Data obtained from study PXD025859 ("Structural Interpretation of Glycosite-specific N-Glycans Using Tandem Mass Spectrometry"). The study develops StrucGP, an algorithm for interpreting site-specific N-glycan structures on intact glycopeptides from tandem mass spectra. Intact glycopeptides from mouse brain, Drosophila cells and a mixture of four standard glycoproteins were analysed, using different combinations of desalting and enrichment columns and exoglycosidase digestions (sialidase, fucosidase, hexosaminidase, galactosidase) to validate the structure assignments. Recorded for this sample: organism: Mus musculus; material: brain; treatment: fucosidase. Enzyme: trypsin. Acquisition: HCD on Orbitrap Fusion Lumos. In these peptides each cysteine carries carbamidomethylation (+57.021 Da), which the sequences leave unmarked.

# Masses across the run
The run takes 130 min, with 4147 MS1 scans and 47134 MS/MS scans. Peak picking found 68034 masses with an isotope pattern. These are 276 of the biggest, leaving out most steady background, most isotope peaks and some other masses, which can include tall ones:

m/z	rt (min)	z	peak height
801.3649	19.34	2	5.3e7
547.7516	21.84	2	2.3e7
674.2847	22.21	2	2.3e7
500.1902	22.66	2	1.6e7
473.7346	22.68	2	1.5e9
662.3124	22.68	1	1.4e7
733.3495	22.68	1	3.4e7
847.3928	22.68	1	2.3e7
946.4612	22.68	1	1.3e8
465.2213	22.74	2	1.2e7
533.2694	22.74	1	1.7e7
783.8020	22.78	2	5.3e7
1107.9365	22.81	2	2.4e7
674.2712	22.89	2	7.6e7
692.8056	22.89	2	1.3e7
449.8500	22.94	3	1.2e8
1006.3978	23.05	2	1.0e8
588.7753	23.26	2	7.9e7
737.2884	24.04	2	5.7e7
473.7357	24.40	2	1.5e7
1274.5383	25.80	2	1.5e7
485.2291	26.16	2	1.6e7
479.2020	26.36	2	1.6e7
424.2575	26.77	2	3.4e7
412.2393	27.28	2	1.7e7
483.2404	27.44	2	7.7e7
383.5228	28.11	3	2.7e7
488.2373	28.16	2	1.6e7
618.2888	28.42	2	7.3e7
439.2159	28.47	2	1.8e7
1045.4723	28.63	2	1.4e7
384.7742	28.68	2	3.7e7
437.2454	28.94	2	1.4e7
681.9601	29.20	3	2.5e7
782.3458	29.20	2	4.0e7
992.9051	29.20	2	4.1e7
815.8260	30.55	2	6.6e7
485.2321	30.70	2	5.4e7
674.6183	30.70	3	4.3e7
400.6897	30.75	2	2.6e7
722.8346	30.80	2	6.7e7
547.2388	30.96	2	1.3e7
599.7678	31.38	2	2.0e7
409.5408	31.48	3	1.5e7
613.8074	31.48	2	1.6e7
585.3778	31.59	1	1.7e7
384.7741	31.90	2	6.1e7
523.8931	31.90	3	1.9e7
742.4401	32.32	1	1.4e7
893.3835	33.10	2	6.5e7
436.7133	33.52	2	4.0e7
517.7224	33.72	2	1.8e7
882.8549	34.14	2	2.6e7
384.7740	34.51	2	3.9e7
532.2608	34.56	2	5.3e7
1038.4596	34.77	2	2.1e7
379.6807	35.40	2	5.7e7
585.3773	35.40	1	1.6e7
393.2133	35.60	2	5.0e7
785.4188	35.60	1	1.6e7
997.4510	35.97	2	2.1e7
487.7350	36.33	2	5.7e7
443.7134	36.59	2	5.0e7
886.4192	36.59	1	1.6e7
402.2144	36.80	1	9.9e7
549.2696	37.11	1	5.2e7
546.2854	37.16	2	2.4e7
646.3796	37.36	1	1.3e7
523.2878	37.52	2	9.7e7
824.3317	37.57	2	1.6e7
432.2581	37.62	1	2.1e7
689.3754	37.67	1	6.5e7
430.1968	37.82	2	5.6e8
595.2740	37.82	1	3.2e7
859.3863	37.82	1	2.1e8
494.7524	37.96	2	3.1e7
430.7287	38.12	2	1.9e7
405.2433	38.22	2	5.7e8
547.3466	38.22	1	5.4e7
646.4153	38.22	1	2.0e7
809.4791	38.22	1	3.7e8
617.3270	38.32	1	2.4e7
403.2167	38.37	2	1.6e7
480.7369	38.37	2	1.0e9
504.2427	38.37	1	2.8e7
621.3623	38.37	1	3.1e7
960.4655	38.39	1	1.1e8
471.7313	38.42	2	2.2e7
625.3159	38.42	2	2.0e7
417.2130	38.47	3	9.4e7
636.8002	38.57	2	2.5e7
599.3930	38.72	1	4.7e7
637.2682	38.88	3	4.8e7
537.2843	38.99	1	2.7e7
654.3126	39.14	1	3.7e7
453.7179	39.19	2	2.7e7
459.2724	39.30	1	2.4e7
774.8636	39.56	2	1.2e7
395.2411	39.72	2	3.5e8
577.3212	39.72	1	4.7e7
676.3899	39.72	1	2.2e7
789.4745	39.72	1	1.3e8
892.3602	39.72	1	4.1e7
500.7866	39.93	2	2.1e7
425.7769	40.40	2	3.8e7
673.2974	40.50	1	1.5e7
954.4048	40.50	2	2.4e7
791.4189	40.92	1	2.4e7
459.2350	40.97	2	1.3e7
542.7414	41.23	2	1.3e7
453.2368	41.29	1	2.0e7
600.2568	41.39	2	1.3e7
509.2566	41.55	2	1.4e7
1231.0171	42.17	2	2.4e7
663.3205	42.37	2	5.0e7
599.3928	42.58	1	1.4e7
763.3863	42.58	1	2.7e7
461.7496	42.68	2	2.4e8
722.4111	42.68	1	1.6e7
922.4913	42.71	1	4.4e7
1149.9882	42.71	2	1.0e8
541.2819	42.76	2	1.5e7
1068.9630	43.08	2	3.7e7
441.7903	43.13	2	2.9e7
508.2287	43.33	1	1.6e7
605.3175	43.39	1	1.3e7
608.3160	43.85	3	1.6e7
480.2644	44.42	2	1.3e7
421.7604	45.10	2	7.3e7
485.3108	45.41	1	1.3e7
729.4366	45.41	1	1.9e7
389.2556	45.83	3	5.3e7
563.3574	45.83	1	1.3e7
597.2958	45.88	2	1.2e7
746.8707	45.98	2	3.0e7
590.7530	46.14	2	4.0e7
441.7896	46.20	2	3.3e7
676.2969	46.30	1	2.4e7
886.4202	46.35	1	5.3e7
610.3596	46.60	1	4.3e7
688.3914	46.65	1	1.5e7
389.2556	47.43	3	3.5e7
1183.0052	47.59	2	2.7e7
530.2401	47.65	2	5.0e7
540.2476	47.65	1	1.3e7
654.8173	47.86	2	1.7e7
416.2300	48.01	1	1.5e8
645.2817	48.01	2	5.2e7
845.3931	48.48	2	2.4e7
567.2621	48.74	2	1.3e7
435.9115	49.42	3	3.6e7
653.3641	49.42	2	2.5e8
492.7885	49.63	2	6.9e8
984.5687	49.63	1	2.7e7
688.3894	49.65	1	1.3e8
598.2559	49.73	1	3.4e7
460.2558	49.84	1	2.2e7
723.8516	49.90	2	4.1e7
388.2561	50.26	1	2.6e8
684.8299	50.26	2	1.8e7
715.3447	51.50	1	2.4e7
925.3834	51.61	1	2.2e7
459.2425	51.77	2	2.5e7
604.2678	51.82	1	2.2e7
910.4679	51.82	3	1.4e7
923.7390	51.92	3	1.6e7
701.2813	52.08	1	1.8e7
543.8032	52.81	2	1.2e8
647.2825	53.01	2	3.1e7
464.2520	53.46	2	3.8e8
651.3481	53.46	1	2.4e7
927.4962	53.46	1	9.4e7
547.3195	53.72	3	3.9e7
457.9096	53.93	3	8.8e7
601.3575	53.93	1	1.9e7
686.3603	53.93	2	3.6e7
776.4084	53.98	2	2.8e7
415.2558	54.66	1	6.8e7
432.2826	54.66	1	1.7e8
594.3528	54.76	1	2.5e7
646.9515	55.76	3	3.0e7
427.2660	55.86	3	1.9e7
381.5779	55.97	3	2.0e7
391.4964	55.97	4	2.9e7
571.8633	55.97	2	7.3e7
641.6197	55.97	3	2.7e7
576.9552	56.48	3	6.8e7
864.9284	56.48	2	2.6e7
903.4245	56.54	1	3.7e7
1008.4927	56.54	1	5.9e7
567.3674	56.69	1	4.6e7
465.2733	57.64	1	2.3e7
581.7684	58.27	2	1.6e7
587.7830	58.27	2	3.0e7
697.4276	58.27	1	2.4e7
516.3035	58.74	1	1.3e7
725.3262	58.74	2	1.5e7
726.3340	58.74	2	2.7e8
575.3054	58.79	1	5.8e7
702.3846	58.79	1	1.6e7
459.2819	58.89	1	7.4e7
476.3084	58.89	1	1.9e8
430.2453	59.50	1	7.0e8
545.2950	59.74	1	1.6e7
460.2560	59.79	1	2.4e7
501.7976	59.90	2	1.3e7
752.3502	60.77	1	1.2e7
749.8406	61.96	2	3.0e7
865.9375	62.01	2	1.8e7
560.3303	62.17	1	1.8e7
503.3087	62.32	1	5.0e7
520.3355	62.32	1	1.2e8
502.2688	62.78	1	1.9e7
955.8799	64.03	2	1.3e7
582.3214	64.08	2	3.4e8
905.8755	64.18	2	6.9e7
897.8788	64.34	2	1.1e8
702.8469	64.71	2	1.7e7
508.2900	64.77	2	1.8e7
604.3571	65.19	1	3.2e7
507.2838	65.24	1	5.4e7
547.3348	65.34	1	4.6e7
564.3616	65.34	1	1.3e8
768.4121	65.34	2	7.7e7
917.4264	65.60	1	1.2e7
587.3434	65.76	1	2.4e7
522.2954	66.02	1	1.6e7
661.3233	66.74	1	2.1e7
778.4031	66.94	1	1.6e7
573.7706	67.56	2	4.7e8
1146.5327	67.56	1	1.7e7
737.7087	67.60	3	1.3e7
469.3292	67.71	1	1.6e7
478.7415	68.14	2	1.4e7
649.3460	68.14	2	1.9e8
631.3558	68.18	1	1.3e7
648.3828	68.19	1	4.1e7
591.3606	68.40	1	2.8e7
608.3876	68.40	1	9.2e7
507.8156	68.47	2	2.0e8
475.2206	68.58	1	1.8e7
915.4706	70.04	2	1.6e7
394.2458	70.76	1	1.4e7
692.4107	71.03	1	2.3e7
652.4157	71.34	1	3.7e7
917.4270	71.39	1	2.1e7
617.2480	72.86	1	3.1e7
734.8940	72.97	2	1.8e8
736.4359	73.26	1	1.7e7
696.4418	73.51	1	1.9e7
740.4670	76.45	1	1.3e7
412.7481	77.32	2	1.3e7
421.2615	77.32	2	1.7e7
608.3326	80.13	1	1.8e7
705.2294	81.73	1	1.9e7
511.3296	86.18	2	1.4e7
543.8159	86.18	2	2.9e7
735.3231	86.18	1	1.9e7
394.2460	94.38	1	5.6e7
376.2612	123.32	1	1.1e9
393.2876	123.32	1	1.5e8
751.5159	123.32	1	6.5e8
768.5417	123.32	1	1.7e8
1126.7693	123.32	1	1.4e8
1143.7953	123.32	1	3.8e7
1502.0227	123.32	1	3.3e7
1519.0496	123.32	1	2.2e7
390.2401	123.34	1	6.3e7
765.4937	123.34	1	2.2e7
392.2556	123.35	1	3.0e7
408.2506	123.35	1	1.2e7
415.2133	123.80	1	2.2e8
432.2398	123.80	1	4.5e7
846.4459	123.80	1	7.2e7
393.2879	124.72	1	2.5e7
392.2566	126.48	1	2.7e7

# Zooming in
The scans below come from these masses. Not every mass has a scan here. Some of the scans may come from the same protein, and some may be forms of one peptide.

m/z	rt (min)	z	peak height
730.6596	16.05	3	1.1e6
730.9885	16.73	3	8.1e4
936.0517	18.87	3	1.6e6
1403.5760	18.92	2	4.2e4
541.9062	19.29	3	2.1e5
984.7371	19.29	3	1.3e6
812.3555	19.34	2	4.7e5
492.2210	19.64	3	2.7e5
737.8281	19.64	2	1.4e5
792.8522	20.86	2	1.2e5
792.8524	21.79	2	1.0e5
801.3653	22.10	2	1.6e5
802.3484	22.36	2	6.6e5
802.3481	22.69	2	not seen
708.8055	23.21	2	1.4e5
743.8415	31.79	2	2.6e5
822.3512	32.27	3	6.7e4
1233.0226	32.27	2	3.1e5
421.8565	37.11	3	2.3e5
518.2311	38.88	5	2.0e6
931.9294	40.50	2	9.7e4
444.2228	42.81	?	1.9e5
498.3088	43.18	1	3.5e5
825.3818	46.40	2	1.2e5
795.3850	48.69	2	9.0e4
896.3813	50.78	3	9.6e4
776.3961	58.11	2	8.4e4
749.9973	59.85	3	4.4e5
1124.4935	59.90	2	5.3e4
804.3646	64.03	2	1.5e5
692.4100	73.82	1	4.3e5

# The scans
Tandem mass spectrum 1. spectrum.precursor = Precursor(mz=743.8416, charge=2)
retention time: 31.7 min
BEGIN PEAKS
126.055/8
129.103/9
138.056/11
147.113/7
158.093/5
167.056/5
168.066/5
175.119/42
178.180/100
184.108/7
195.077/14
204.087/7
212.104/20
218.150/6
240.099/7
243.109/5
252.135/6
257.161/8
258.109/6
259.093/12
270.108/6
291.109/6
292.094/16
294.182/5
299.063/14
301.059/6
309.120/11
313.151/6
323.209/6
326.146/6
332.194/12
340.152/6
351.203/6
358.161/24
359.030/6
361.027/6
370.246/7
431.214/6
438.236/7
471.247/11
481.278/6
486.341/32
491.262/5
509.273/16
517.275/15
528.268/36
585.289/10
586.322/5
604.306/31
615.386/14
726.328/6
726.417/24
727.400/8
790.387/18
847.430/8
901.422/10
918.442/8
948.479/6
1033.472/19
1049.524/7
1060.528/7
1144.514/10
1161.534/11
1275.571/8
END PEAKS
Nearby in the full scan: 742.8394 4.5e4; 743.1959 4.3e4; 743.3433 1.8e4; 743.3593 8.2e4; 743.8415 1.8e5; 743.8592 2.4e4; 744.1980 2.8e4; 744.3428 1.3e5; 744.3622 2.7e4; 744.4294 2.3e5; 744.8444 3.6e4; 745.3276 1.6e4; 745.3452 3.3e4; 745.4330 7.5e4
Peptide call: NPNQDQWSGQNAK 99%
Peak assignments: 604.306 -> y6; 212.104 -> b2; 1033.472 -> y9; 790.387 -> y7; 517.275 -> y5; 195.077 -> b2-NH3; 332.194 -> y3; 1161.534 -> y10; 309.120 -> b3-NH3; 901.422 -> y8-NH3; 1144.514 -> y10-NH3; 129.103 -> y1-H2O; 1275.571 -> y11; 918.442 -> y8; 147.113 -> y1; 184.108 -> a2; 218.150 -> y2; 326.146 -> b3

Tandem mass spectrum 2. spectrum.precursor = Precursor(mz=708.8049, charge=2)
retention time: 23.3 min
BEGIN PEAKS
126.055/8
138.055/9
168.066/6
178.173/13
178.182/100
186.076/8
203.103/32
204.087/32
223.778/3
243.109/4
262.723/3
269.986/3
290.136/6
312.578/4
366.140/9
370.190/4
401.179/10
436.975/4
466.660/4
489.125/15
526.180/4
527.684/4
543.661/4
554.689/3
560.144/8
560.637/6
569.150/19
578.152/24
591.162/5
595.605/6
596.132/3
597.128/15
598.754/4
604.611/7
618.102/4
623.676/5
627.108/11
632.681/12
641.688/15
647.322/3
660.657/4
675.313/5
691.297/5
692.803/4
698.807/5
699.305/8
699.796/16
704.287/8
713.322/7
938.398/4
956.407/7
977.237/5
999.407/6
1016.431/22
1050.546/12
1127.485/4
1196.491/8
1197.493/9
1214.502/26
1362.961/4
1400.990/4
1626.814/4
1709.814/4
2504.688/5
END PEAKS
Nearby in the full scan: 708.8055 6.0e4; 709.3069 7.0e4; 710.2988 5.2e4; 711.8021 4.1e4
Peptide call: GTQNPSQDQGNSPS 85%
Peak assignments: 203.103 -> y2; 1214.502 -> b12; 1016.431 -> y10; 699.796 -> p-H2O++; 401.179 -> b4; 1197.493 -> b12-H2O isotope; 704.287 -> y7; 1196.491 -> b12-H2O; 956.407 -> b9; 713.322 -> b7; 290.136 -> y3; 999.407 -> y10-NH3; 938.398 -> b9-H2O

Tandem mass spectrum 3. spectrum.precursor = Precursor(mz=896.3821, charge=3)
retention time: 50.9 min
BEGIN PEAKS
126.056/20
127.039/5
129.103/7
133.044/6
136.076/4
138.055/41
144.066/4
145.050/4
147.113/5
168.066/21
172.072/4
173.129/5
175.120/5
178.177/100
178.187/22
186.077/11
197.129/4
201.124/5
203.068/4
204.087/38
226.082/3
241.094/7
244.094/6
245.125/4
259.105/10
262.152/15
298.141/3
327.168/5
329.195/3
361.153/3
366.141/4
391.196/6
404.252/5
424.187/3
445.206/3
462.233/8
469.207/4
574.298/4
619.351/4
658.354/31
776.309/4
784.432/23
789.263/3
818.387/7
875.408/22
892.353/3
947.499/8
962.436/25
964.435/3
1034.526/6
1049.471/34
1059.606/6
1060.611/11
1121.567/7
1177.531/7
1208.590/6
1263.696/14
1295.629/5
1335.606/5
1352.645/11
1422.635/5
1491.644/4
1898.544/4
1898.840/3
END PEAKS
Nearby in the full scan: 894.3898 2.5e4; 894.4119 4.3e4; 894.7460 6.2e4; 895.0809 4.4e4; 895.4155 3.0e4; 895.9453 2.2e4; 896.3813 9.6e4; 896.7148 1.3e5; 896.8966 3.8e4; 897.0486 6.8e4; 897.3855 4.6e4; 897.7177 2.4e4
Peptide call: GNSLDSDECSLSSGTQSSGCPVAESR 99%
Peak assignments: 1049.471 -> y10; 658.354 -> y6; 962.436 -> y9; 875.408 -> y8; 262.152 -> y2; 259.105 -> b3; 462.233 -> y4; 818.387 -> y7; 1177.531 -> y11; 241.094 -> b3-H2O; 133.044 -> immonium C(cam); 391.196 -> y3; 1335.606 -> y13; 175.120 -> y1; 1422.635 -> y14; 469.207 -> b5-H2O; 245.125 -> y2-NH3; 1491.644 -> y15-H2O; 172.072 -> b2; 361.153 -> int. CSL; 445.206 -> y4-NH3

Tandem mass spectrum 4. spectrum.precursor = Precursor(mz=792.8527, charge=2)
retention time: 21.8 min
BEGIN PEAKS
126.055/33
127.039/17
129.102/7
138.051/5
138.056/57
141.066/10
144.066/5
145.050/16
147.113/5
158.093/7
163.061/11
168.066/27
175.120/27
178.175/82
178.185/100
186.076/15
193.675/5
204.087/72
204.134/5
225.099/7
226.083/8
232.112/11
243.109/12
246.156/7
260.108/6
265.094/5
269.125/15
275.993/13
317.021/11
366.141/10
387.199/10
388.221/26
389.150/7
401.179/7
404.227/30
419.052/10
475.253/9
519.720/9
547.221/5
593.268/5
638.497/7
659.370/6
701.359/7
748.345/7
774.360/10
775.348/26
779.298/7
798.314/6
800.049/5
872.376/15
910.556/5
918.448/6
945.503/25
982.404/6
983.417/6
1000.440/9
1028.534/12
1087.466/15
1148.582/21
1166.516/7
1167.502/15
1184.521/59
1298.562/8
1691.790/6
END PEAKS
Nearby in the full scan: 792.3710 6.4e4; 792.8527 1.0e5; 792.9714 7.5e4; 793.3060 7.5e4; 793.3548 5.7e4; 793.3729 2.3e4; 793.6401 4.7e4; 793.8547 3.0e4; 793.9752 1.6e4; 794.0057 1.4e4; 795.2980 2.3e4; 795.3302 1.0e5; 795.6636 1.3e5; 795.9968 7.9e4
Peptide call: GTQNPSQDQGN(-17.03)SPSGK 50% / GTQNPSQDQ(-17.03)GNSPSGK 25%
Peak assignments (first sequence): 1184.521 -> y12; 388.221 -> y4; 872.376 -> y9; 1087.466 -> y11; 269.125 -> b3-H2O; 1167.502 -> y12-NH3; 141.066 -> b2-H2O; 1000.440 -> y10; 475.253 -> y5; 1298.562 -> y13; 129.102 -> y1-H2O; 401.179 -> b4; 1166.516 -> y12-H2O; 983.417 -> y10-NH3; 204.134 -> y2; 147.113 -> y1

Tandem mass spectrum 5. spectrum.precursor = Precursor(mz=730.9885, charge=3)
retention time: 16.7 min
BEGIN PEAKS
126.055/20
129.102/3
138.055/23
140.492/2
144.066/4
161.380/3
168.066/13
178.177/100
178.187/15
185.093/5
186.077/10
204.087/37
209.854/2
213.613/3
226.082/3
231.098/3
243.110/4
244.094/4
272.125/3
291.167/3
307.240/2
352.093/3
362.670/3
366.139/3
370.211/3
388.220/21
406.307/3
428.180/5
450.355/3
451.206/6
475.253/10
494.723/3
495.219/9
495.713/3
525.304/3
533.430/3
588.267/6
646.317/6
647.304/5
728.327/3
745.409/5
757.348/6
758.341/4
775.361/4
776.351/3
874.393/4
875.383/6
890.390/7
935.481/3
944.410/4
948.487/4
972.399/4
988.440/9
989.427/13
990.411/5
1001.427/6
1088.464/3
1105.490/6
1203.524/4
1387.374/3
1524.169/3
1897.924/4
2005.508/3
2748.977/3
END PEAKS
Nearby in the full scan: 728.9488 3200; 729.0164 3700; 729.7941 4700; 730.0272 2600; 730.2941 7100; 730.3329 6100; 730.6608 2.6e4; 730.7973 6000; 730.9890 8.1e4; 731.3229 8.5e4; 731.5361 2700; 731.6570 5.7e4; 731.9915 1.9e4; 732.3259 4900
Peptide call: GGQAHHGTQN(+0.98)PSQDQGN(+0.98)SPSGK 45% / GGQAHHGTQ(+0.98)NPSQDQGN(+0.98)SPSGK 35% / GGQAHHGTQN(+0.98)PSQDQ(+0.98)GNSPSGK 5% / GGQAHHGTQ(+0.98)NPSQDQ(+0.98)GNSPSGK 5%
Peak assignments (first sequence): 388.220 -> y4; 989.427 -> b10; 475.253 -> y5; 495.219 -> b10++; 890.390 -> y9; 451.206 -> b5; 757.348 -> y8-H2O; 1105.490 -> y11; 588.267 -> b6; 1001.427 -> y10-NH3; 428.180 -> int. QN(+0.98)PS; 647.304 -> y7; 243.110 -> b3; 874.393 -> b9; 972.399 -> b10-NH3; 758.341 -> y8-NH3; 775.361 -> y8; 291.167 -> y3; 1088.464 -> y11-NH3; 129.102 -> y1-H2O; 226.082 -> b3-NH3; 272.125 -> int. SPS; 728.327 -> b8-H2O; 370.211 -> y4-H2O

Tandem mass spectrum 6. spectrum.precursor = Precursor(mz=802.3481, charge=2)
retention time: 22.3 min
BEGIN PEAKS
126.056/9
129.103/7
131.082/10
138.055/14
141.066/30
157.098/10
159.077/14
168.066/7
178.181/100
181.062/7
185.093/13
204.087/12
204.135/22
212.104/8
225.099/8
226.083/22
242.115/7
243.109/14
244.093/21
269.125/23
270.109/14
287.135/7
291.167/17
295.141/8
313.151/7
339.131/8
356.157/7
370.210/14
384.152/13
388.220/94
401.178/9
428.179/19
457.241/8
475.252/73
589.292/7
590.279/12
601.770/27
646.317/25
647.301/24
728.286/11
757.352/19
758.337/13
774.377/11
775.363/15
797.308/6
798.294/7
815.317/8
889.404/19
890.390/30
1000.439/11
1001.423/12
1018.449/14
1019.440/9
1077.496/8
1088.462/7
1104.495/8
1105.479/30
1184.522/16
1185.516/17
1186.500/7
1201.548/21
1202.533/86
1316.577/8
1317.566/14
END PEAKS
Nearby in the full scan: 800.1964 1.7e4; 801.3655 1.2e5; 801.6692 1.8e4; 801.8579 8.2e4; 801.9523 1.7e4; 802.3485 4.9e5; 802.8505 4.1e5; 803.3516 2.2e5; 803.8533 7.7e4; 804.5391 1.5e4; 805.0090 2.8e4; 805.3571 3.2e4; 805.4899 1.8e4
Peptide call: GTQN(+0.98)PSQDQGN(+0.98)SPSGK 65% / GTQNPSQDQGN(+0.98)SPSGK with an M+1 precursor 30%
Peak assignments (first sequence): 388.220 -> y4; 1202.533 -> y12; 475.252 -> y5; 1105.479 -> y11; 141.066 -> b2-H2O; 890.390 -> y9; 601.770 -> y12++; 647.301 -> y7; 269.125 -> b3-H2O; 204.135 -> y2; 244.093 -> int. QN(+0.98); 757.352 -> y8-H2O; 428.179 -> int. QN(+0.98)PS; 291.167 -> y3; 1185.516 -> y12-NH3; 1184.522 -> y12-H2O; 775.363 -> y8; 159.077 -> b2; 1018.449 -> y10; 270.109 -> b3-NH3; 370.210 -> y4-H2O; 1317.566 -> y13; 384.152 -> b4-H2O; 185.093 -> int. PS; 758.337 -> y8-NH3; 1001.423 -> y10-NH3; 590.279 -> y6; 1000.439 -> y10-H2O; 157.098 -> int. PS-CO; 131.082 -> a2; 457.241 -> y5-H2O; 295.141 -> int. PSQ-H2O; 1088.462 -> y11-NH3; 287.135 -> b3; 313.151 -> int. PSQ; 242.115 -> int. PSG; 129.103 -> y1-H2O

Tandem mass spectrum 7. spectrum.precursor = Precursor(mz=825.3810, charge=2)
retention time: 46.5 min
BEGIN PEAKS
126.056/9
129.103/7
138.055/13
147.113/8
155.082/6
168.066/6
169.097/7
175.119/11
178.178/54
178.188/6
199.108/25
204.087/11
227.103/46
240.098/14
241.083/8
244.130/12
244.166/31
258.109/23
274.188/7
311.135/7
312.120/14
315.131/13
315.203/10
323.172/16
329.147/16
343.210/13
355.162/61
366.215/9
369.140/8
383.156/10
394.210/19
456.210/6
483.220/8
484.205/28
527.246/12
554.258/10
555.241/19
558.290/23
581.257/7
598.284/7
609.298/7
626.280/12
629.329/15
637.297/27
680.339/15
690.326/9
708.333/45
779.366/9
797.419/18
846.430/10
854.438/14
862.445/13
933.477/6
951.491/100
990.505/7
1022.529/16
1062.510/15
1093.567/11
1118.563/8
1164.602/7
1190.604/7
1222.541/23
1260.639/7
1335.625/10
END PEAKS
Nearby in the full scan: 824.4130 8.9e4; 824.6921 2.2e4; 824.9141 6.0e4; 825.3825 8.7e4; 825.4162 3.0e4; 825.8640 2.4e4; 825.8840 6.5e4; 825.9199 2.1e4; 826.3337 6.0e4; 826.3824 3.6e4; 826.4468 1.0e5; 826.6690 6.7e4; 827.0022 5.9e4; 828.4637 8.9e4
Peptide call: GEQLCSETEENVVR 90%
Peak assignments: 1222.541 -> y10; 1062.510 -> y9; 315.131 -> b3; 175.119 -> y1; 846.430 -> y7; 1335.625 -> y11; 274.188 -> y2

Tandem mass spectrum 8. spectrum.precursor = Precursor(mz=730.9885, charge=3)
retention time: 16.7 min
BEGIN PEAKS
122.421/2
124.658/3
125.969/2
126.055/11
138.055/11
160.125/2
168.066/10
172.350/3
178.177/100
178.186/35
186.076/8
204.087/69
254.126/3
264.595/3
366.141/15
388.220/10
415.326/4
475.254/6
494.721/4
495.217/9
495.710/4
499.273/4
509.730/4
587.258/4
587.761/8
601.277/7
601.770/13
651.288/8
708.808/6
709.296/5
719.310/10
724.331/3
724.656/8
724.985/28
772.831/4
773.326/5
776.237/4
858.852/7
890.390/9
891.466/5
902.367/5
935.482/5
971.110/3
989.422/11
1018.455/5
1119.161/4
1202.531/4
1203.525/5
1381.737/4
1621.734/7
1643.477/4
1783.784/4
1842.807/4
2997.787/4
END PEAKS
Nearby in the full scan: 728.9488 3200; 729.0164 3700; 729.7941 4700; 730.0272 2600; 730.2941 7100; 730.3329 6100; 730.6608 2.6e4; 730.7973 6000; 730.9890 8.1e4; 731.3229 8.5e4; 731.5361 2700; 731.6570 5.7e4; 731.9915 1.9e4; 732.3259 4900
Peptide call: GGQAHHGTQN(+0.98)PSQDQGN(+0.98)SPSGK 40% / GGQAHHGTQ(+0.98)NPSQDQGN(+0.98)SPSGK 15% / GGQ(+0.98)AHHGTQNPSQDQGN(+0.98)SPSGK 15% / GGQAHHGTQN(+0.98)PSQDQ(+0.98)GNSPSGK 10%
Peak assignments (first sequence): 724.985 -> p-H2O+++; 601.770 -> y12++; 989.422 -> b10; 388.220 -> y4; 890.390 -> y9; 495.217 -> b10++; 651.288 -> b13++; 858.852 -> b17++; 708.808 -> b14++; 475.254 -> y5; 1203.525 -> y12 isotope; 902.367 -> b18++; 1018.455 -> y10; 509.730 -> y10++; 1202.531 -> y12; 772.831 -> b15++; 587.258 -> b12++

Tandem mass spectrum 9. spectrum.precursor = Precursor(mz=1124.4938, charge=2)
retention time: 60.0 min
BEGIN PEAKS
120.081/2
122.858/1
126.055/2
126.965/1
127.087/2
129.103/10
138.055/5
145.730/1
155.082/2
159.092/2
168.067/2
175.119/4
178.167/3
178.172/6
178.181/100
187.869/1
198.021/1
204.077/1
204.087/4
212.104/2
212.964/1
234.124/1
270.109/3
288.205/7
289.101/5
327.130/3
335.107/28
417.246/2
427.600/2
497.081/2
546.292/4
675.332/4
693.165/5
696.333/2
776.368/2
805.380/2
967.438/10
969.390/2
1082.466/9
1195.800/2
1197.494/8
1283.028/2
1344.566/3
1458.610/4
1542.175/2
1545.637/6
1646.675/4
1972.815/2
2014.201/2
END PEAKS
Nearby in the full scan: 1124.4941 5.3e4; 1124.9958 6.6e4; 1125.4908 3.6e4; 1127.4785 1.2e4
Peptide call: FKGPGDTSNFDDYEEEEIR 99%
Peak assignments: 967.438 -> y7; 1082.466 -> y8; 1197.494 -> y9; 288.205 -> y2; 1545.637 -> y12; 546.292 -> y4; 175.119 -> y1; 1646.675 -> y13; 1458.610 -> y11; 675.332 -> y5; 327.130 -> int. GPGD; 270.109 -> int. PGD; 1344.566 -> y10; 1972.815 -> y17; 417.246 -> y3; 212.104 -> int. GPG; 120.081 -> immonium F

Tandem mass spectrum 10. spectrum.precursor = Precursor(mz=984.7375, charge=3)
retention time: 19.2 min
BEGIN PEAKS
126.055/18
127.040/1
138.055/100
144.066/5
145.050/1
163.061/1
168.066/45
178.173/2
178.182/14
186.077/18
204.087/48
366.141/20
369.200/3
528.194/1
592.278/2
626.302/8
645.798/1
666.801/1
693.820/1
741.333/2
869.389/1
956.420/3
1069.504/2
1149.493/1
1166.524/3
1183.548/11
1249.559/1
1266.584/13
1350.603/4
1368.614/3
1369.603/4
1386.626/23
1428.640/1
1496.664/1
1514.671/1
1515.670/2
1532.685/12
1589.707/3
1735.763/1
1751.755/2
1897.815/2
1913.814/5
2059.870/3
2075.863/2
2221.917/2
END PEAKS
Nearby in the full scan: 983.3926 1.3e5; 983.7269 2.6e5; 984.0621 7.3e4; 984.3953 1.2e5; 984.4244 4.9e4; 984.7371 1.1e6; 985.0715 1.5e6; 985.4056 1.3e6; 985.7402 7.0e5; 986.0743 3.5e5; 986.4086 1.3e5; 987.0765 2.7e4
Peptide call: N(+1768.64)LSQDQEHGR 90%
Peak assignments: 138.055 -> ox HexNAc fragment; 204.087 -> ox HexNAc; 168.066 -> ox HexNAc-2H2O; 1386.626 -> Y1; 366.141 -> ox HexHexNAc; 186.077 -> ox HexNAc-H2O; 1532.685 -> Y1+Fuc; 1183.548 -> Y0; 626.302 -> y5; 144.066 -> ox HexNAc fragment; 1913.814 -> Y4; 956.420 -> y8; 369.200 -> y3; 1589.707 -> Y2; 1751.755 -> Y3; 592.278 -> Y0++; 2075.863 -> Y5; 741.333 -> y6; 1069.504 -> y9; 1735.763 -> Y2+Fuc; 869.389 -> y7; 528.194 -> ox Hex2HexNAc; 693.820 -> Y1++

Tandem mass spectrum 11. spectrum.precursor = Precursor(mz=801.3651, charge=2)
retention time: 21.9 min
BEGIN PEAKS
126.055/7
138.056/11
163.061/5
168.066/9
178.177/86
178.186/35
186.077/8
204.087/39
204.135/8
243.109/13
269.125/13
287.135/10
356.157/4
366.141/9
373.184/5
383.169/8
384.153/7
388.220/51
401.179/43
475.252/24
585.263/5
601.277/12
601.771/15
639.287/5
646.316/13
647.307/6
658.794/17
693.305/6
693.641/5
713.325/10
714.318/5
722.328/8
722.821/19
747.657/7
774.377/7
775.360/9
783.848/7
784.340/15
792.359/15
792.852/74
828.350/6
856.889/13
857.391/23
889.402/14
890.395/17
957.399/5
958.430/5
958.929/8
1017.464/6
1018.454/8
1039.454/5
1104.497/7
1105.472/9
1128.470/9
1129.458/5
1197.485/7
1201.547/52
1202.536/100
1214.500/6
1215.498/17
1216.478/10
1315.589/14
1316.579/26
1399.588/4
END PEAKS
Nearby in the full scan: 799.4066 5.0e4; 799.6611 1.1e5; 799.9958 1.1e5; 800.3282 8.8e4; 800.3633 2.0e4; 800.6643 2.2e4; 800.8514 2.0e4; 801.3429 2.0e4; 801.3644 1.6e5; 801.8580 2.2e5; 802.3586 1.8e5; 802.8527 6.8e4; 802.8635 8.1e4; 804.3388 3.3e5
Against scan 2, the neutral mass is about 185.12 Da heavier. Recurring here: scan 2's b4, b7 and b12. Moved by the same mass: scan 2's y2 to 388.220 (y4 here), y3 to 475.252 (y5 here), y7 to 889.402 (y9 here), y10 to 1201.547 (y12 here).
Peptide call: GTQNPSQDQGNSPSGK 99%
Peak assignments: 792.852 -> p-NH3++; 1201.547 -> y12; 388.220 -> y4; 401.179 -> b4; 475.252 -> y5; 792.359 -> p-H2O++; 1315.589 -> y13; 889.402 -> y9; 243.109 -> int. QN; 646.316 -> y7; 269.125 -> b3-H2O; 601.277 -> y12++; 713.325 -> b7; 287.135 -> b3; 722.328 -> y14++; 204.135 -> y2; 383.169 -> b4-H2O; 774.377 -> y8; 384.153 -> b4-NH3; 1197.485 -> b12-NH3; 1104.497 -> y11; 1017.464 -> y10; 1214.500 -> b12; 828.350 -> b8; 585.263 -> b6; 373.184 -> a4; 356.157 -> int. GNSP

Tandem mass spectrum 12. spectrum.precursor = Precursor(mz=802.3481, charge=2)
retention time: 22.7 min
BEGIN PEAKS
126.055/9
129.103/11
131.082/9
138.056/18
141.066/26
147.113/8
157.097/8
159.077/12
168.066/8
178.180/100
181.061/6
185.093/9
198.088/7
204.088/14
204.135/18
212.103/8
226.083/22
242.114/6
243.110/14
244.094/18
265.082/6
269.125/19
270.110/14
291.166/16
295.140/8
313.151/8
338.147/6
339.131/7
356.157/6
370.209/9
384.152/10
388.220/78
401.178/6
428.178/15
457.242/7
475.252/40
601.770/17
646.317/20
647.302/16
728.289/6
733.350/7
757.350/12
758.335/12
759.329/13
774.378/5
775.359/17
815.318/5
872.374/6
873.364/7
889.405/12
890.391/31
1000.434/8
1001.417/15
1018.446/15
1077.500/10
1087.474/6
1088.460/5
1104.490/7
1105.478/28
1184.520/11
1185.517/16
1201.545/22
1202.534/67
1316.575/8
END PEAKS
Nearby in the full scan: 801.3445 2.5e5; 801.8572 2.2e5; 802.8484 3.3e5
Against scan 11, this peptide measures about 1.97 Da heavier. The peaks in common include scan 11's y2, y4 and y5.
Peptide call: GTQ(+0.98)NPSQDQGN(+0.98)SPSGK 60% / GTQN(+0.98)PSQDQGN(+0.98)SPSGK 25% / GTQNPSQDQ(+0.98)GNSPSGK with an M+1 precursor 10%
Peak assignments (first sequence): 388.220 -> y4; 1202.534 -> y12; 475.252 -> y5; 890.391 -> y9; 1105.478 -> y11; 141.066 -> b2-H2O; 204.135 -> y2; 244.094 -> int. Q(+0.98)N; 601.770 -> y12++; 775.359 -> y8; 647.302 -> y7; 1185.517 -> y12-H2O isotope; 291.166 -> y3; 1001.417 -> y10-NH3; 428.178 -> int. Q(+0.98)NPS; 1018.446 -> y10; 270.110 -> b3-H2O; 159.077 -> b2; 757.350 -> y8-H2O; 758.335 -> y8-NH3; 1184.520 -> y12-H2O; 129.103 -> y1-H2O; 384.152 -> b4-H2O; 370.209 -> y4-H2O; 131.082 -> a2; 185.093 -> int. PS; 157.097 -> int. PS-CO; 1000.434 -> y10-H2O; 212.103 -> int. NP; 313.151 -> int. PSQ; 147.113 -> y1; 1316.575 -> y13; 295.140 -> int. PSQ-H2O; 457.242 -> y5-H2O; 873.364 -> y9-NH3; 1087.474 -> y11-H2O; 242.114 -> int. PSG; 872.374 -> y9-H2O; 1088.460 -> y11-NH3

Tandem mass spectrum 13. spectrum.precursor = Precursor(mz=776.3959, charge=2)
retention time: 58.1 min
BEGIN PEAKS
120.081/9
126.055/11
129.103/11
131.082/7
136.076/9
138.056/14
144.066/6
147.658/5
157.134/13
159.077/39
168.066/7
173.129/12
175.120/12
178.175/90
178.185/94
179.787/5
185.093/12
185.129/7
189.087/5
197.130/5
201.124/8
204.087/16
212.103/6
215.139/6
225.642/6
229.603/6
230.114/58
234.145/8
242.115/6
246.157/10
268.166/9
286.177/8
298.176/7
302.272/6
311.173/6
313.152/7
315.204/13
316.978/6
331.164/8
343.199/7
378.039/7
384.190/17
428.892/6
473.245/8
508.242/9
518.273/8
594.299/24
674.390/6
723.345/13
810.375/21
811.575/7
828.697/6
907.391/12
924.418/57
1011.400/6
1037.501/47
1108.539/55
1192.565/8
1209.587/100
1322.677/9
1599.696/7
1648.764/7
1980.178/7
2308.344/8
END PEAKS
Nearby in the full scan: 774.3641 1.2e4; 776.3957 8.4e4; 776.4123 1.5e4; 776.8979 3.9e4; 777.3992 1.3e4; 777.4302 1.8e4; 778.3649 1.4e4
Peptide call: SAAITALNSESNFAR 99%
Peak assignments: 1209.587 -> y11; 230.114 -> b3; 924.418 -> y8; 1108.539 -> y10; 1037.501 -> y9; 159.077 -> b2; 594.299 -> y5; 810.375 -> y7; 315.204 -> a4; 157.134 -> int. AI-CO; 723.345 -> y6; 175.120 -> y1; 907.391 -> y8-NH3; 246.157 -> y2; 120.081 -> immonium F; 268.166 -> int. AIT-H2O; 1322.677 -> y12; 1192.565 -> y11-NH3; 286.177 -> int. AIT; 131.082 -> a2; 185.129 -> int. AI; 343.199 -> b4; 215.139 -> int. IT; 212.103 -> b3-H2O; 197.130 -> int. IT-H2O

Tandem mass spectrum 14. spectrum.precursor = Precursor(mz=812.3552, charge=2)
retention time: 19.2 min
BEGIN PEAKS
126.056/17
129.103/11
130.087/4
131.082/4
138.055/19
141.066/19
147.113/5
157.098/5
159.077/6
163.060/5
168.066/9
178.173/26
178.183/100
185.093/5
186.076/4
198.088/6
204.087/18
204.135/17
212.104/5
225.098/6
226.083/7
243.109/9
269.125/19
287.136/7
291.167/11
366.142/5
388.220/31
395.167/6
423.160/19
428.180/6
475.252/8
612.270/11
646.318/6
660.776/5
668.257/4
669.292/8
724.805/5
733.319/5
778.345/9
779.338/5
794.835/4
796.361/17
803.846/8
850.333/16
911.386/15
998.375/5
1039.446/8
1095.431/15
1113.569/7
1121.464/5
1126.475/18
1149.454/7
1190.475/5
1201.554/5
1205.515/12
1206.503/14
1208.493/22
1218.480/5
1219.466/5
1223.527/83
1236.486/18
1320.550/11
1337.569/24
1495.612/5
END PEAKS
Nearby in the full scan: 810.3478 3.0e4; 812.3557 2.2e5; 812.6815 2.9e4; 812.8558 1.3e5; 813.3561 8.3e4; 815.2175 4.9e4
Against scan 11, this peptide measures about 21.98 Da heavier. The peaks in common include that scan's b3, y2, y4, y5 and y7. Moved by the same mass: scan 11's b8 to 850.333, b12 to 1236.486, y9 to 911.386, y10 to 1039.446, y11 to 1126.475.
Peptide call: GTQNPSQDQGNSPSGK with a sodium ion in place of a proton (+21.982 Da) (unlocalised) 90%
Peak assignments: 1223.527 -> y12; 388.220 -> y4; 1337.569 -> y13; 1208.493 -> a12; 269.125 -> b3-H2O; 141.066 -> b2-H2O; 1236.486 -> b12; 1126.475 -> y11; 204.135 -> y2; 850.333 -> b8; 911.386 -> y9; 1206.503 -> y12-NH3; 1205.515 -> y12-H2O; 291.167 -> y3; 129.103 -> y1-H2O; 612.270 -> y12++; 1320.550 -> y13-NH3; 243.109 -> int. QN; 475.252 -> y5; 1039.446 -> y10; 803.846 -> p-NH3++; 669.292 -> y13++; 287.136 -> b3; 1149.454 -> b11; 159.077 -> b2; 646.318 -> y7; 147.113 -> y1; 1218.480 -> b12-H2O; 212.104 -> int. NP; 1121.464 -> a11; 724.805 -> y14-NH3++; 185.093 -> int. PS; 733.319 -> y14++; 157.098 -> int. PS-CO; 1219.466 -> b12-NH3; 660.776 -> y13-NH3++; 131.082 -> a2; 130.087 -> y1-NH3

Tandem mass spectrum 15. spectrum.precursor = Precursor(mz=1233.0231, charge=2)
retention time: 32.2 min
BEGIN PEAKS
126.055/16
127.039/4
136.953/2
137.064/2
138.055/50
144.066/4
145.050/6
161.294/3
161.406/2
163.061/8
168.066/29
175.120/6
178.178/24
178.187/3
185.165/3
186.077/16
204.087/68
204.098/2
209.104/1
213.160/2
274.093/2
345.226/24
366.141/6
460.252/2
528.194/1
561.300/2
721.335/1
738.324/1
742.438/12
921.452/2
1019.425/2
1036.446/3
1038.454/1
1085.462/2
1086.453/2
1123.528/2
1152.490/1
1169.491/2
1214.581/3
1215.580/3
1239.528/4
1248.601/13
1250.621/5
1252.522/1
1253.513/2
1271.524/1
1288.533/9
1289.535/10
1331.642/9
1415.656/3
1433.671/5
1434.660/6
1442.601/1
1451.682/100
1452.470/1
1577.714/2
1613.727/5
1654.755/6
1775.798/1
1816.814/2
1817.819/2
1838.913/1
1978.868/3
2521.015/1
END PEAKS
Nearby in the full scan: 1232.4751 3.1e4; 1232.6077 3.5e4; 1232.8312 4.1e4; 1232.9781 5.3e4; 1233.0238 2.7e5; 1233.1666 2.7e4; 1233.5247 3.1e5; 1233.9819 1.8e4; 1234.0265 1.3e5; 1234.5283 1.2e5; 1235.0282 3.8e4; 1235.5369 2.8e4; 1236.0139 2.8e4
Peptide call: IVSNNCTDGLR, carrying an N-glycan of composition HexNAc2Hex5 (+1216.423 Da) at an undetermined site 90%
Peak assignments: 1451.682 -> Y1; 204.087 -> ox HexNAc; 138.055 -> ox HexNAc fragment; 168.066 -> ox HexNAc-2H2O; 345.226 -> y3; 186.077 -> ox HexNAc-H2O; 1248.601 -> Y0; 175.120 -> y1; 366.141 -> ox HexHexNAc; 1654.755 -> Y2; 144.066 -> ox HexNAc fragment; 185.165 -> a2; 1036.446 -> y9; 1978.868 -> Y4; 213.160 -> b2; 1817.819 -> Y3 isotope; 1019.425 -> y9-NH3; 561.300 -> y5; 460.252 -> y4; 1816.814 -> Y3; 528.194 -> ox Hex2HexNAc; 721.335 -> y6

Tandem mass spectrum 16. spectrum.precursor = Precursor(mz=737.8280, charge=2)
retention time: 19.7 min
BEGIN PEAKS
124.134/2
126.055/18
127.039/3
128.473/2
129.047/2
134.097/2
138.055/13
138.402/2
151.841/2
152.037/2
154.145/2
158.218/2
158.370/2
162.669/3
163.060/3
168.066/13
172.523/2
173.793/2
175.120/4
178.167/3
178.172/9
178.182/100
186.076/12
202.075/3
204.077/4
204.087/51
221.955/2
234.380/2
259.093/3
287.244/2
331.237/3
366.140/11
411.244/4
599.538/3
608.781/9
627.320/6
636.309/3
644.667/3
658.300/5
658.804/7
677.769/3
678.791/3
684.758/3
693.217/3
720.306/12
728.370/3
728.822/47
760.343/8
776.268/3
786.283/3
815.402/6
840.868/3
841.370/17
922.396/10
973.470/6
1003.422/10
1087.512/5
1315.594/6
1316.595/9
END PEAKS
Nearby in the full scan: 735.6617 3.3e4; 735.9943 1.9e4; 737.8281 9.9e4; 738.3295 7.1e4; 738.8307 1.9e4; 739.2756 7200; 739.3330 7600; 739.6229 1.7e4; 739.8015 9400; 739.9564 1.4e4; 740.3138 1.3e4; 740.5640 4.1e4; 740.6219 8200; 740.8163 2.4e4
Peptide call: EEENGTSTSEHVR 99%
Peak assignments: 728.822 -> p-H2O++; 608.781 -> y11++; 815.402 -> y7; 627.320 -> y5; 973.470 -> y9; 1087.512 -> y10; 175.120 -> y1; 411.244 -> y3; 728.370 -> y6; 259.093 -> b2

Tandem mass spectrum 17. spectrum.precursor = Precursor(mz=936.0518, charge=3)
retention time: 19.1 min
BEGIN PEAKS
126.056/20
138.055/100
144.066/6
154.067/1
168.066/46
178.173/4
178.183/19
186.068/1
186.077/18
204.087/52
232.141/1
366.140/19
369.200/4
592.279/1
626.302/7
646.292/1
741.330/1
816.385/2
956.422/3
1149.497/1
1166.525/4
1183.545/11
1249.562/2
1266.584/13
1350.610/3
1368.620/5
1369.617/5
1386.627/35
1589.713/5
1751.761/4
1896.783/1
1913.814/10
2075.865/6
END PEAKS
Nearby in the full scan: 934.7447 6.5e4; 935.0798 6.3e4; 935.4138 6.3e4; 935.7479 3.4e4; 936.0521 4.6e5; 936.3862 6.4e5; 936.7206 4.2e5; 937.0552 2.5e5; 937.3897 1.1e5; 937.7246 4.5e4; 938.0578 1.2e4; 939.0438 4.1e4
Peptide call: N(+1622.58)LSQDQEHGR 90%
Peak assignments: 138.055 -> ox HexNAc fragment; 204.087 -> ox HexNAc; 168.066 -> ox HexNAc-2H2O; 1386.627 -> Y1; 366.140 -> ox HexHexNAc; 186.077 -> ox HexNAc-H2O; 1183.545 -> Y0; 1913.814 -> Y4; 626.302 -> y5; 2075.865 -> Y5; 144.066 -> ox HexNAc fragment; 1589.713 -> Y2; 1751.761 -> Y3; 369.200 -> y3; 956.422 -> y8; 232.141 -> y2; 592.279 -> Y0++; 741.330 -> y6

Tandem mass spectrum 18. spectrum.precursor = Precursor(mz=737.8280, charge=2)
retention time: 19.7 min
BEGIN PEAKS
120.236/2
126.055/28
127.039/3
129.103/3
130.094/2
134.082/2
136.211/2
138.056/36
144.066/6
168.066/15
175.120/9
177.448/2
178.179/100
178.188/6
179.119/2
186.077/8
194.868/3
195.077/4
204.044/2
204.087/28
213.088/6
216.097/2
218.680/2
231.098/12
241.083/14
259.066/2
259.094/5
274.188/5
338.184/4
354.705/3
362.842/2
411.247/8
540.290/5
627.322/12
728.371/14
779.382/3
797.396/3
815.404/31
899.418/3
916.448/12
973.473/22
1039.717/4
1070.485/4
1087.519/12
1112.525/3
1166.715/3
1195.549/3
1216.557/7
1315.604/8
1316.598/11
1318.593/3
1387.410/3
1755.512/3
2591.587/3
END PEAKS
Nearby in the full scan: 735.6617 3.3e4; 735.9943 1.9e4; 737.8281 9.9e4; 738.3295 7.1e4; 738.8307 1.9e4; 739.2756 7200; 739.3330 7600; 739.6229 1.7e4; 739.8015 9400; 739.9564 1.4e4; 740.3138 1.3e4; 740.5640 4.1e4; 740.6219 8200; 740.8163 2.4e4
Same precursor as scan 16 and at about the same time. Shared peaks include scan 16's b2, y1, y3, y5, y6, y7, y9 and y10.
Peptide call: EEENGTSTSEHVR 99%
Peak assignments: 815.404 -> y7; 973.473 -> y9; 241.083 -> b2-H2O; 728.371 -> y6; 1087.519 -> y10; 916.448 -> y8; 231.098 -> a2; 627.322 -> y5; 175.120 -> y1; 411.247 -> y3; 1216.557 -> y11; 540.290 -> y4; 274.188 -> y2; 259.094 -> b2; 1070.485 -> y10-NH3; 899.418 -> y8-NH3; 797.396 -> y7-H2O

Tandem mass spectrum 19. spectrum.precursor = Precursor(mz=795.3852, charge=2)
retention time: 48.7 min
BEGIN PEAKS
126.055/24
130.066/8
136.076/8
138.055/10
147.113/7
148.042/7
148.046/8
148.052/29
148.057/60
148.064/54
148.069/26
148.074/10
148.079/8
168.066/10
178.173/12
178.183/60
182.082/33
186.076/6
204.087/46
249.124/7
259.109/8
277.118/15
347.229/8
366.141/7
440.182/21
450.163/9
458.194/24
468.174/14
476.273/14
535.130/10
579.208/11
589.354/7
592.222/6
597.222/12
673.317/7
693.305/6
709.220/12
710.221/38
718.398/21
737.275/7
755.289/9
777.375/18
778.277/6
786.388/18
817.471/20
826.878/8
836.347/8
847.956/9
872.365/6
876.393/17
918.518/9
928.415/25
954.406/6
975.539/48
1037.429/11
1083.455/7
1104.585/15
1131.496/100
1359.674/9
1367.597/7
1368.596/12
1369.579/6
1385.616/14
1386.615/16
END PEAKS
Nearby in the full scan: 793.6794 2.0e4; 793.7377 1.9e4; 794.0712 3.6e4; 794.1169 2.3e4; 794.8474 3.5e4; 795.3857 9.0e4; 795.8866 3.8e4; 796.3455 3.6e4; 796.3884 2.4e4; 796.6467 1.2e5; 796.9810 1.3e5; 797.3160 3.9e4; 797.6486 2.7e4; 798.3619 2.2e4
Peptide call: ETD(-18.01)GTEGTVEIETVK 65% / ETDGT(-18.01)EGTVEIETVK 10%
Peak assignments (first sequence): 975.539 -> y9; 718.398 -> y6; 817.471 -> y7; 1104.585 -> y10; 476.273 -> y4; 468.174 -> b5-H2O; 597.222 -> b6-H2O; 918.518 -> y8; 1359.674 -> y13; 755.289 -> b8-H2O; 347.229 -> y3; 589.354 -> y5; 147.113 -> y1; 872.365 -> b9

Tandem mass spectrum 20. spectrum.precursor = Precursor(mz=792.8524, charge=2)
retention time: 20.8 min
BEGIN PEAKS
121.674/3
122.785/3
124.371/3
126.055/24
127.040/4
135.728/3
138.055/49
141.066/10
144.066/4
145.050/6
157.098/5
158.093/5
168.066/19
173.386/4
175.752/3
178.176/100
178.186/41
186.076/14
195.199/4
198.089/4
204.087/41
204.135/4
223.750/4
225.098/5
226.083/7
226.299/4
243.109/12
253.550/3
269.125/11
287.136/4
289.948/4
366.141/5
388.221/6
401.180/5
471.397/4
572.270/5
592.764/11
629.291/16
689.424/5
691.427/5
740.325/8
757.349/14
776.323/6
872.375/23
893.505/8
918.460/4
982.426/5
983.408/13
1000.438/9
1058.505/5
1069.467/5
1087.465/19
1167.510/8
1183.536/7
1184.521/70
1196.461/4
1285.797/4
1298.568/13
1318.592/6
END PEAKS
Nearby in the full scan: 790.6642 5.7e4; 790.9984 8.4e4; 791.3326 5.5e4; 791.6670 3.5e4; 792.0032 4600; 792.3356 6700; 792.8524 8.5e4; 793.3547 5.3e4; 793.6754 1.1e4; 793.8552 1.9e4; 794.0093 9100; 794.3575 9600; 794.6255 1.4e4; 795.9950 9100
Relative to scan 11, the neutral mass is about 17.03 Da lighter. Shared peaks include that scan's b3, b4, y2 and y4. Shifted by that mass: that scan's y7 to 629.291, y8 to 757.349, y9 to 872.375, y10 to 1000.438, y11 to 1087.465.
Peptide call: GTQNPSQDQGN(-17.03)SPSGK 70%
Peak assignments: 1184.521 -> y12; 872.375 -> y9; 1087.465 -> y11; 629.291 -> y7; 757.349 -> y8; 983.408 -> y10-NH3; 1298.568 -> y13; 592.764 -> y12++; 269.125 -> b3-H2O; 141.066 -> b2-H2O; 1000.438 -> y10; 740.325 -> y8-NH3; 388.221 -> y4; 982.426 -> y10-H2O; 401.180 -> b4; 1069.467 -> y11-H2O; 572.270 -> y6; 287.136 -> b3; 204.135 -> y2

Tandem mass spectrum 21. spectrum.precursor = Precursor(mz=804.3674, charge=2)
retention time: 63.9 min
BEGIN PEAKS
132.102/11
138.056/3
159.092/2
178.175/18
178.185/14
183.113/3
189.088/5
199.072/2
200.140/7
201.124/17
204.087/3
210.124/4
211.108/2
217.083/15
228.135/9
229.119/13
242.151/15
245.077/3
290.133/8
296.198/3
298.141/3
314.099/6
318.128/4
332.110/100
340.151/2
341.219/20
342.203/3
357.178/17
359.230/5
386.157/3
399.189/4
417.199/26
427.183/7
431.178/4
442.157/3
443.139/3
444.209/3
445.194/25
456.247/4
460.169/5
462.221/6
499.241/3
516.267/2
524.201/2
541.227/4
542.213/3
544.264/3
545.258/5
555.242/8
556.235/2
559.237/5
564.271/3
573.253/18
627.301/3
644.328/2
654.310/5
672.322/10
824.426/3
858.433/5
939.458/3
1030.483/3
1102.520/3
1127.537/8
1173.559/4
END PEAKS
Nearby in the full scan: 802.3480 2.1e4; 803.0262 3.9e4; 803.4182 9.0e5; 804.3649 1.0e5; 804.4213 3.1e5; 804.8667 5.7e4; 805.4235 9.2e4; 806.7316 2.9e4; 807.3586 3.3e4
Peptide call: WMYPGDGPLQSNDK 50%
Peak assignments: 1127.537 -> y11; 290.133 -> a2; 858.433 -> y8; 318.128 -> b2; 564.271 -> y11++; 1030.483 -> y10; 159.092 -> immonium W

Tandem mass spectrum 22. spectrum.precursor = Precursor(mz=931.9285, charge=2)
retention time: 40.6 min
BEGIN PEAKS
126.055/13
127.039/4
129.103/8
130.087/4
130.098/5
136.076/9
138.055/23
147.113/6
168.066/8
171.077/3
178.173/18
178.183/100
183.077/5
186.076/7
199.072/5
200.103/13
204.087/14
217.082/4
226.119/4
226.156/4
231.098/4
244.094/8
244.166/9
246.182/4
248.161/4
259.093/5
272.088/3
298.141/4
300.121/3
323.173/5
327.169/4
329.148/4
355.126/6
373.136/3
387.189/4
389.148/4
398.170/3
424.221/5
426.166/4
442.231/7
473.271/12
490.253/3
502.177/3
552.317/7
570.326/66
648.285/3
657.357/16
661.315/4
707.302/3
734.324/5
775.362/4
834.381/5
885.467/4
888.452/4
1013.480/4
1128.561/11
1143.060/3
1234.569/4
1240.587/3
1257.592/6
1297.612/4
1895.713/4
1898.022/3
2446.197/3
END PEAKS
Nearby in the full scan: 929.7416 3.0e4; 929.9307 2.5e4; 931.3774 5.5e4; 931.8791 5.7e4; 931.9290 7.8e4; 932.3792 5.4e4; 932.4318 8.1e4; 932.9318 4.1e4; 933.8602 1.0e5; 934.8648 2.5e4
Peptide call: AQENYEGGEEVSPPQTK 99%
Peak assignments: 570.326 -> y5; 657.357 -> y6; 200.103 -> b2; 473.271 -> y4; 1128.561 -> y11; 136.076 -> immonium Y; 244.094 -> int. EGG; 129.103 -> y1-H2O; 552.317 -> y5-H2O; 147.113 -> y1; 1257.592 -> y12; 183.077 -> b2-NH3; 323.173 -> int. PPQ; 424.221 -> int. PPQT; 329.148 -> b3; 327.169 -> int. PQT; 130.087 -> y1-NH3; 248.161 -> y2; 885.467 -> y8; 426.166 -> b4-NH3; 373.136 -> int. EGGE; 1240.587 -> y12-NH3

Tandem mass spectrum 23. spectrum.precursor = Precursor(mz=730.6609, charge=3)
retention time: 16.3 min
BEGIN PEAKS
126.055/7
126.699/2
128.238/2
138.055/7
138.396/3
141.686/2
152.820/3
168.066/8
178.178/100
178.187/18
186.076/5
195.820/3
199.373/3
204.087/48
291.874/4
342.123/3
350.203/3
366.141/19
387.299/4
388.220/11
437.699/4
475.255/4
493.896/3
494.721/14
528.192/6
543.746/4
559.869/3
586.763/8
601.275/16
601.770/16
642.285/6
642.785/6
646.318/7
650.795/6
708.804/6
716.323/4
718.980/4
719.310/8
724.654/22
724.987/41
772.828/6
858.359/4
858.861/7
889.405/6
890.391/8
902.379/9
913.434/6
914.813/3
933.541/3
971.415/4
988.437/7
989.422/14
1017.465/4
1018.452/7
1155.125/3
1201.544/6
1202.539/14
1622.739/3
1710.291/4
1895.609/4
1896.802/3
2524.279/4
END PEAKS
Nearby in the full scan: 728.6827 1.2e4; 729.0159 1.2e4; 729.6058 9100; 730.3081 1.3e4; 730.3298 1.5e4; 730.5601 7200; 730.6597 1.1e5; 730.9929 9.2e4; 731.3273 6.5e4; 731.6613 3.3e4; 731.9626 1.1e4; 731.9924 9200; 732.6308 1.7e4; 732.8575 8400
Peptide call: GGQAHHGTQNPSQDQ(+0.98)GNSPSGK 40% / GGQAHHGTQNPSQ(+0.98)DQGNSPSGK 40%
Peak assignments (first sequence): 724.987 -> p-NH3+++; 724.654 -> p-H2O+++; 601.770 -> y12++; 1202.539 -> y12; 494.721 -> b10++; 388.220 -> y4; 586.763 -> b12++; 890.391 -> y9; 988.437 -> b10; 646.318 -> y7; 1018.452 -> y10; 858.861 -> b17++ isotope; 642.785 -> b13-NH3++ isotope; 650.795 -> b13++; 772.828 -> b15++; 642.285 -> b13-NH3++; 437.699 -> b9++; 858.359 -> b17++; 475.255 -> y5; 971.415 -> b10-NH3

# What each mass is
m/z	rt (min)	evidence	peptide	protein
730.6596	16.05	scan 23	GGQAHHGTQNPSQDQ(+0.98)GNSPSGK (only a guess)	SEMG2, if the peptide is right
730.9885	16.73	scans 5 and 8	GGQAHHGTQN(+0.98)PSQDQGN(+0.98)SPSGK (site uncertain)	SEMG2
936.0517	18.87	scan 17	N(+1622.58)LSQDQEHGR	SEMG2
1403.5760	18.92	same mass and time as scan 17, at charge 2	N(+1622.58)LSQDQEHGR	SEMG2
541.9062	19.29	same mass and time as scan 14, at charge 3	GTQNPSQDQGNSPSGK with a sodium ion in place of a proton (+21.982 Da); the site is not settled	SEMG2 (or a close relative)
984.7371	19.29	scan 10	N(+1768.64)LSQDQEHGR	SEMG2
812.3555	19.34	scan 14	GTQNPSQDQGNSPSGK with a sodium ion in place of a proton (+21.982 Da); the site is not settled	SEMG2 (or a close relative)
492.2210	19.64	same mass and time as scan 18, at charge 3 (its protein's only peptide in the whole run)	EEENGTSTSEHVR	Ralgapa1 (rests on one peptide)
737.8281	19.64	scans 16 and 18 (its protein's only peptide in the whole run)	EEENGTSTSEHVR	Ralgapa1 (rests on one peptide)
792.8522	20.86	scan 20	GTQNPSQDQGN(-17.03)SPSGK (uncertain)	SEMG2 (or a close relative), if the peptide is right
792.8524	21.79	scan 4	GTQNPSQDQGN(-17.03)SPSGK (only a guess)	SEMG2 (or a close relative), if the peptide is right
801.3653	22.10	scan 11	GTQNPSQDQGNSPSGK	SEMG2 (or a close relative)
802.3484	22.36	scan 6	GTQN(+0.98)PSQDQGN(+0.98)SPSGK (uncertain)	SEMG2 (or a close relative)
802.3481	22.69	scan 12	GTQ(+0.98)NPSQDQGN(+0.98)SPSGK (modification uncertain)	SEMG2 (or a close relative)
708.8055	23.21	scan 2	GTQNPSQDQGNSPS	SEMG2 (or a close relative)
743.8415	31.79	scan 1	NPNQDQWSGQNAK	SEMG2
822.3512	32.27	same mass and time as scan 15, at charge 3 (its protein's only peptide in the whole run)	IVSNNCTDGLR, carrying an N-glycan of composition HexNAc2Hex5 (+1216.423 Da) at an undetermined site	Sorcs3 (rests on one peptide)
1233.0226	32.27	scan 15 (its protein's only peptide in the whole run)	IVSNNCTDGLR and an N-glycan of composition HexNAc2Hex5 (+1216.423 Da), position not fixed by the fragments	Sorcs3 (rests on one peptide)
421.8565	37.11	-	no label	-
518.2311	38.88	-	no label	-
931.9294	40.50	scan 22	AQENYEGGEEVSPPQTK	Usp9x
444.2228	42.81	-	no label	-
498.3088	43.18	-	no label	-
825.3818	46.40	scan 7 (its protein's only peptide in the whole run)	GEQLCSETEENVVR	Rrm2b (rests on one peptide)
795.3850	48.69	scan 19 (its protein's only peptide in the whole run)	ETD(-18.01)GTEGTVEIETVK (uncertain)	Ppm1e, if the peptide is right (rests on one peptide)
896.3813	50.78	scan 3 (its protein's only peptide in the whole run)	GNSLDSDECSLSSGTQSSGCPVAESR	Tiam2 (rests on one peptide)
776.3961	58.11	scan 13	SAAITALNSESNFAR	Cs
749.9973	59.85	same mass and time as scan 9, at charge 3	FKGPGDTSNFDDYEEEEIR	Prkaca
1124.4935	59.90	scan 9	FKGPGDTSNFDDYEEEEIR	Prkaca
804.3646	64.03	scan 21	WMYPGDGPLQSNDK (only a guess)	Rph3a, if the peptide is right
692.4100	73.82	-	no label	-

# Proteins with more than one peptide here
- Scans 1, 2, 5, 6, 10, 11, 12, 14 and 17: 5 peptides of Semenogelin-2 (SEMG2, Q02383, Homo sapiens). These scans cover residues 132-153, 272-281 and 512-524 of its 582 residues. 2 of the peptides could also come from a close relative. Scans 4, 8, 20 and 23 may belong here too.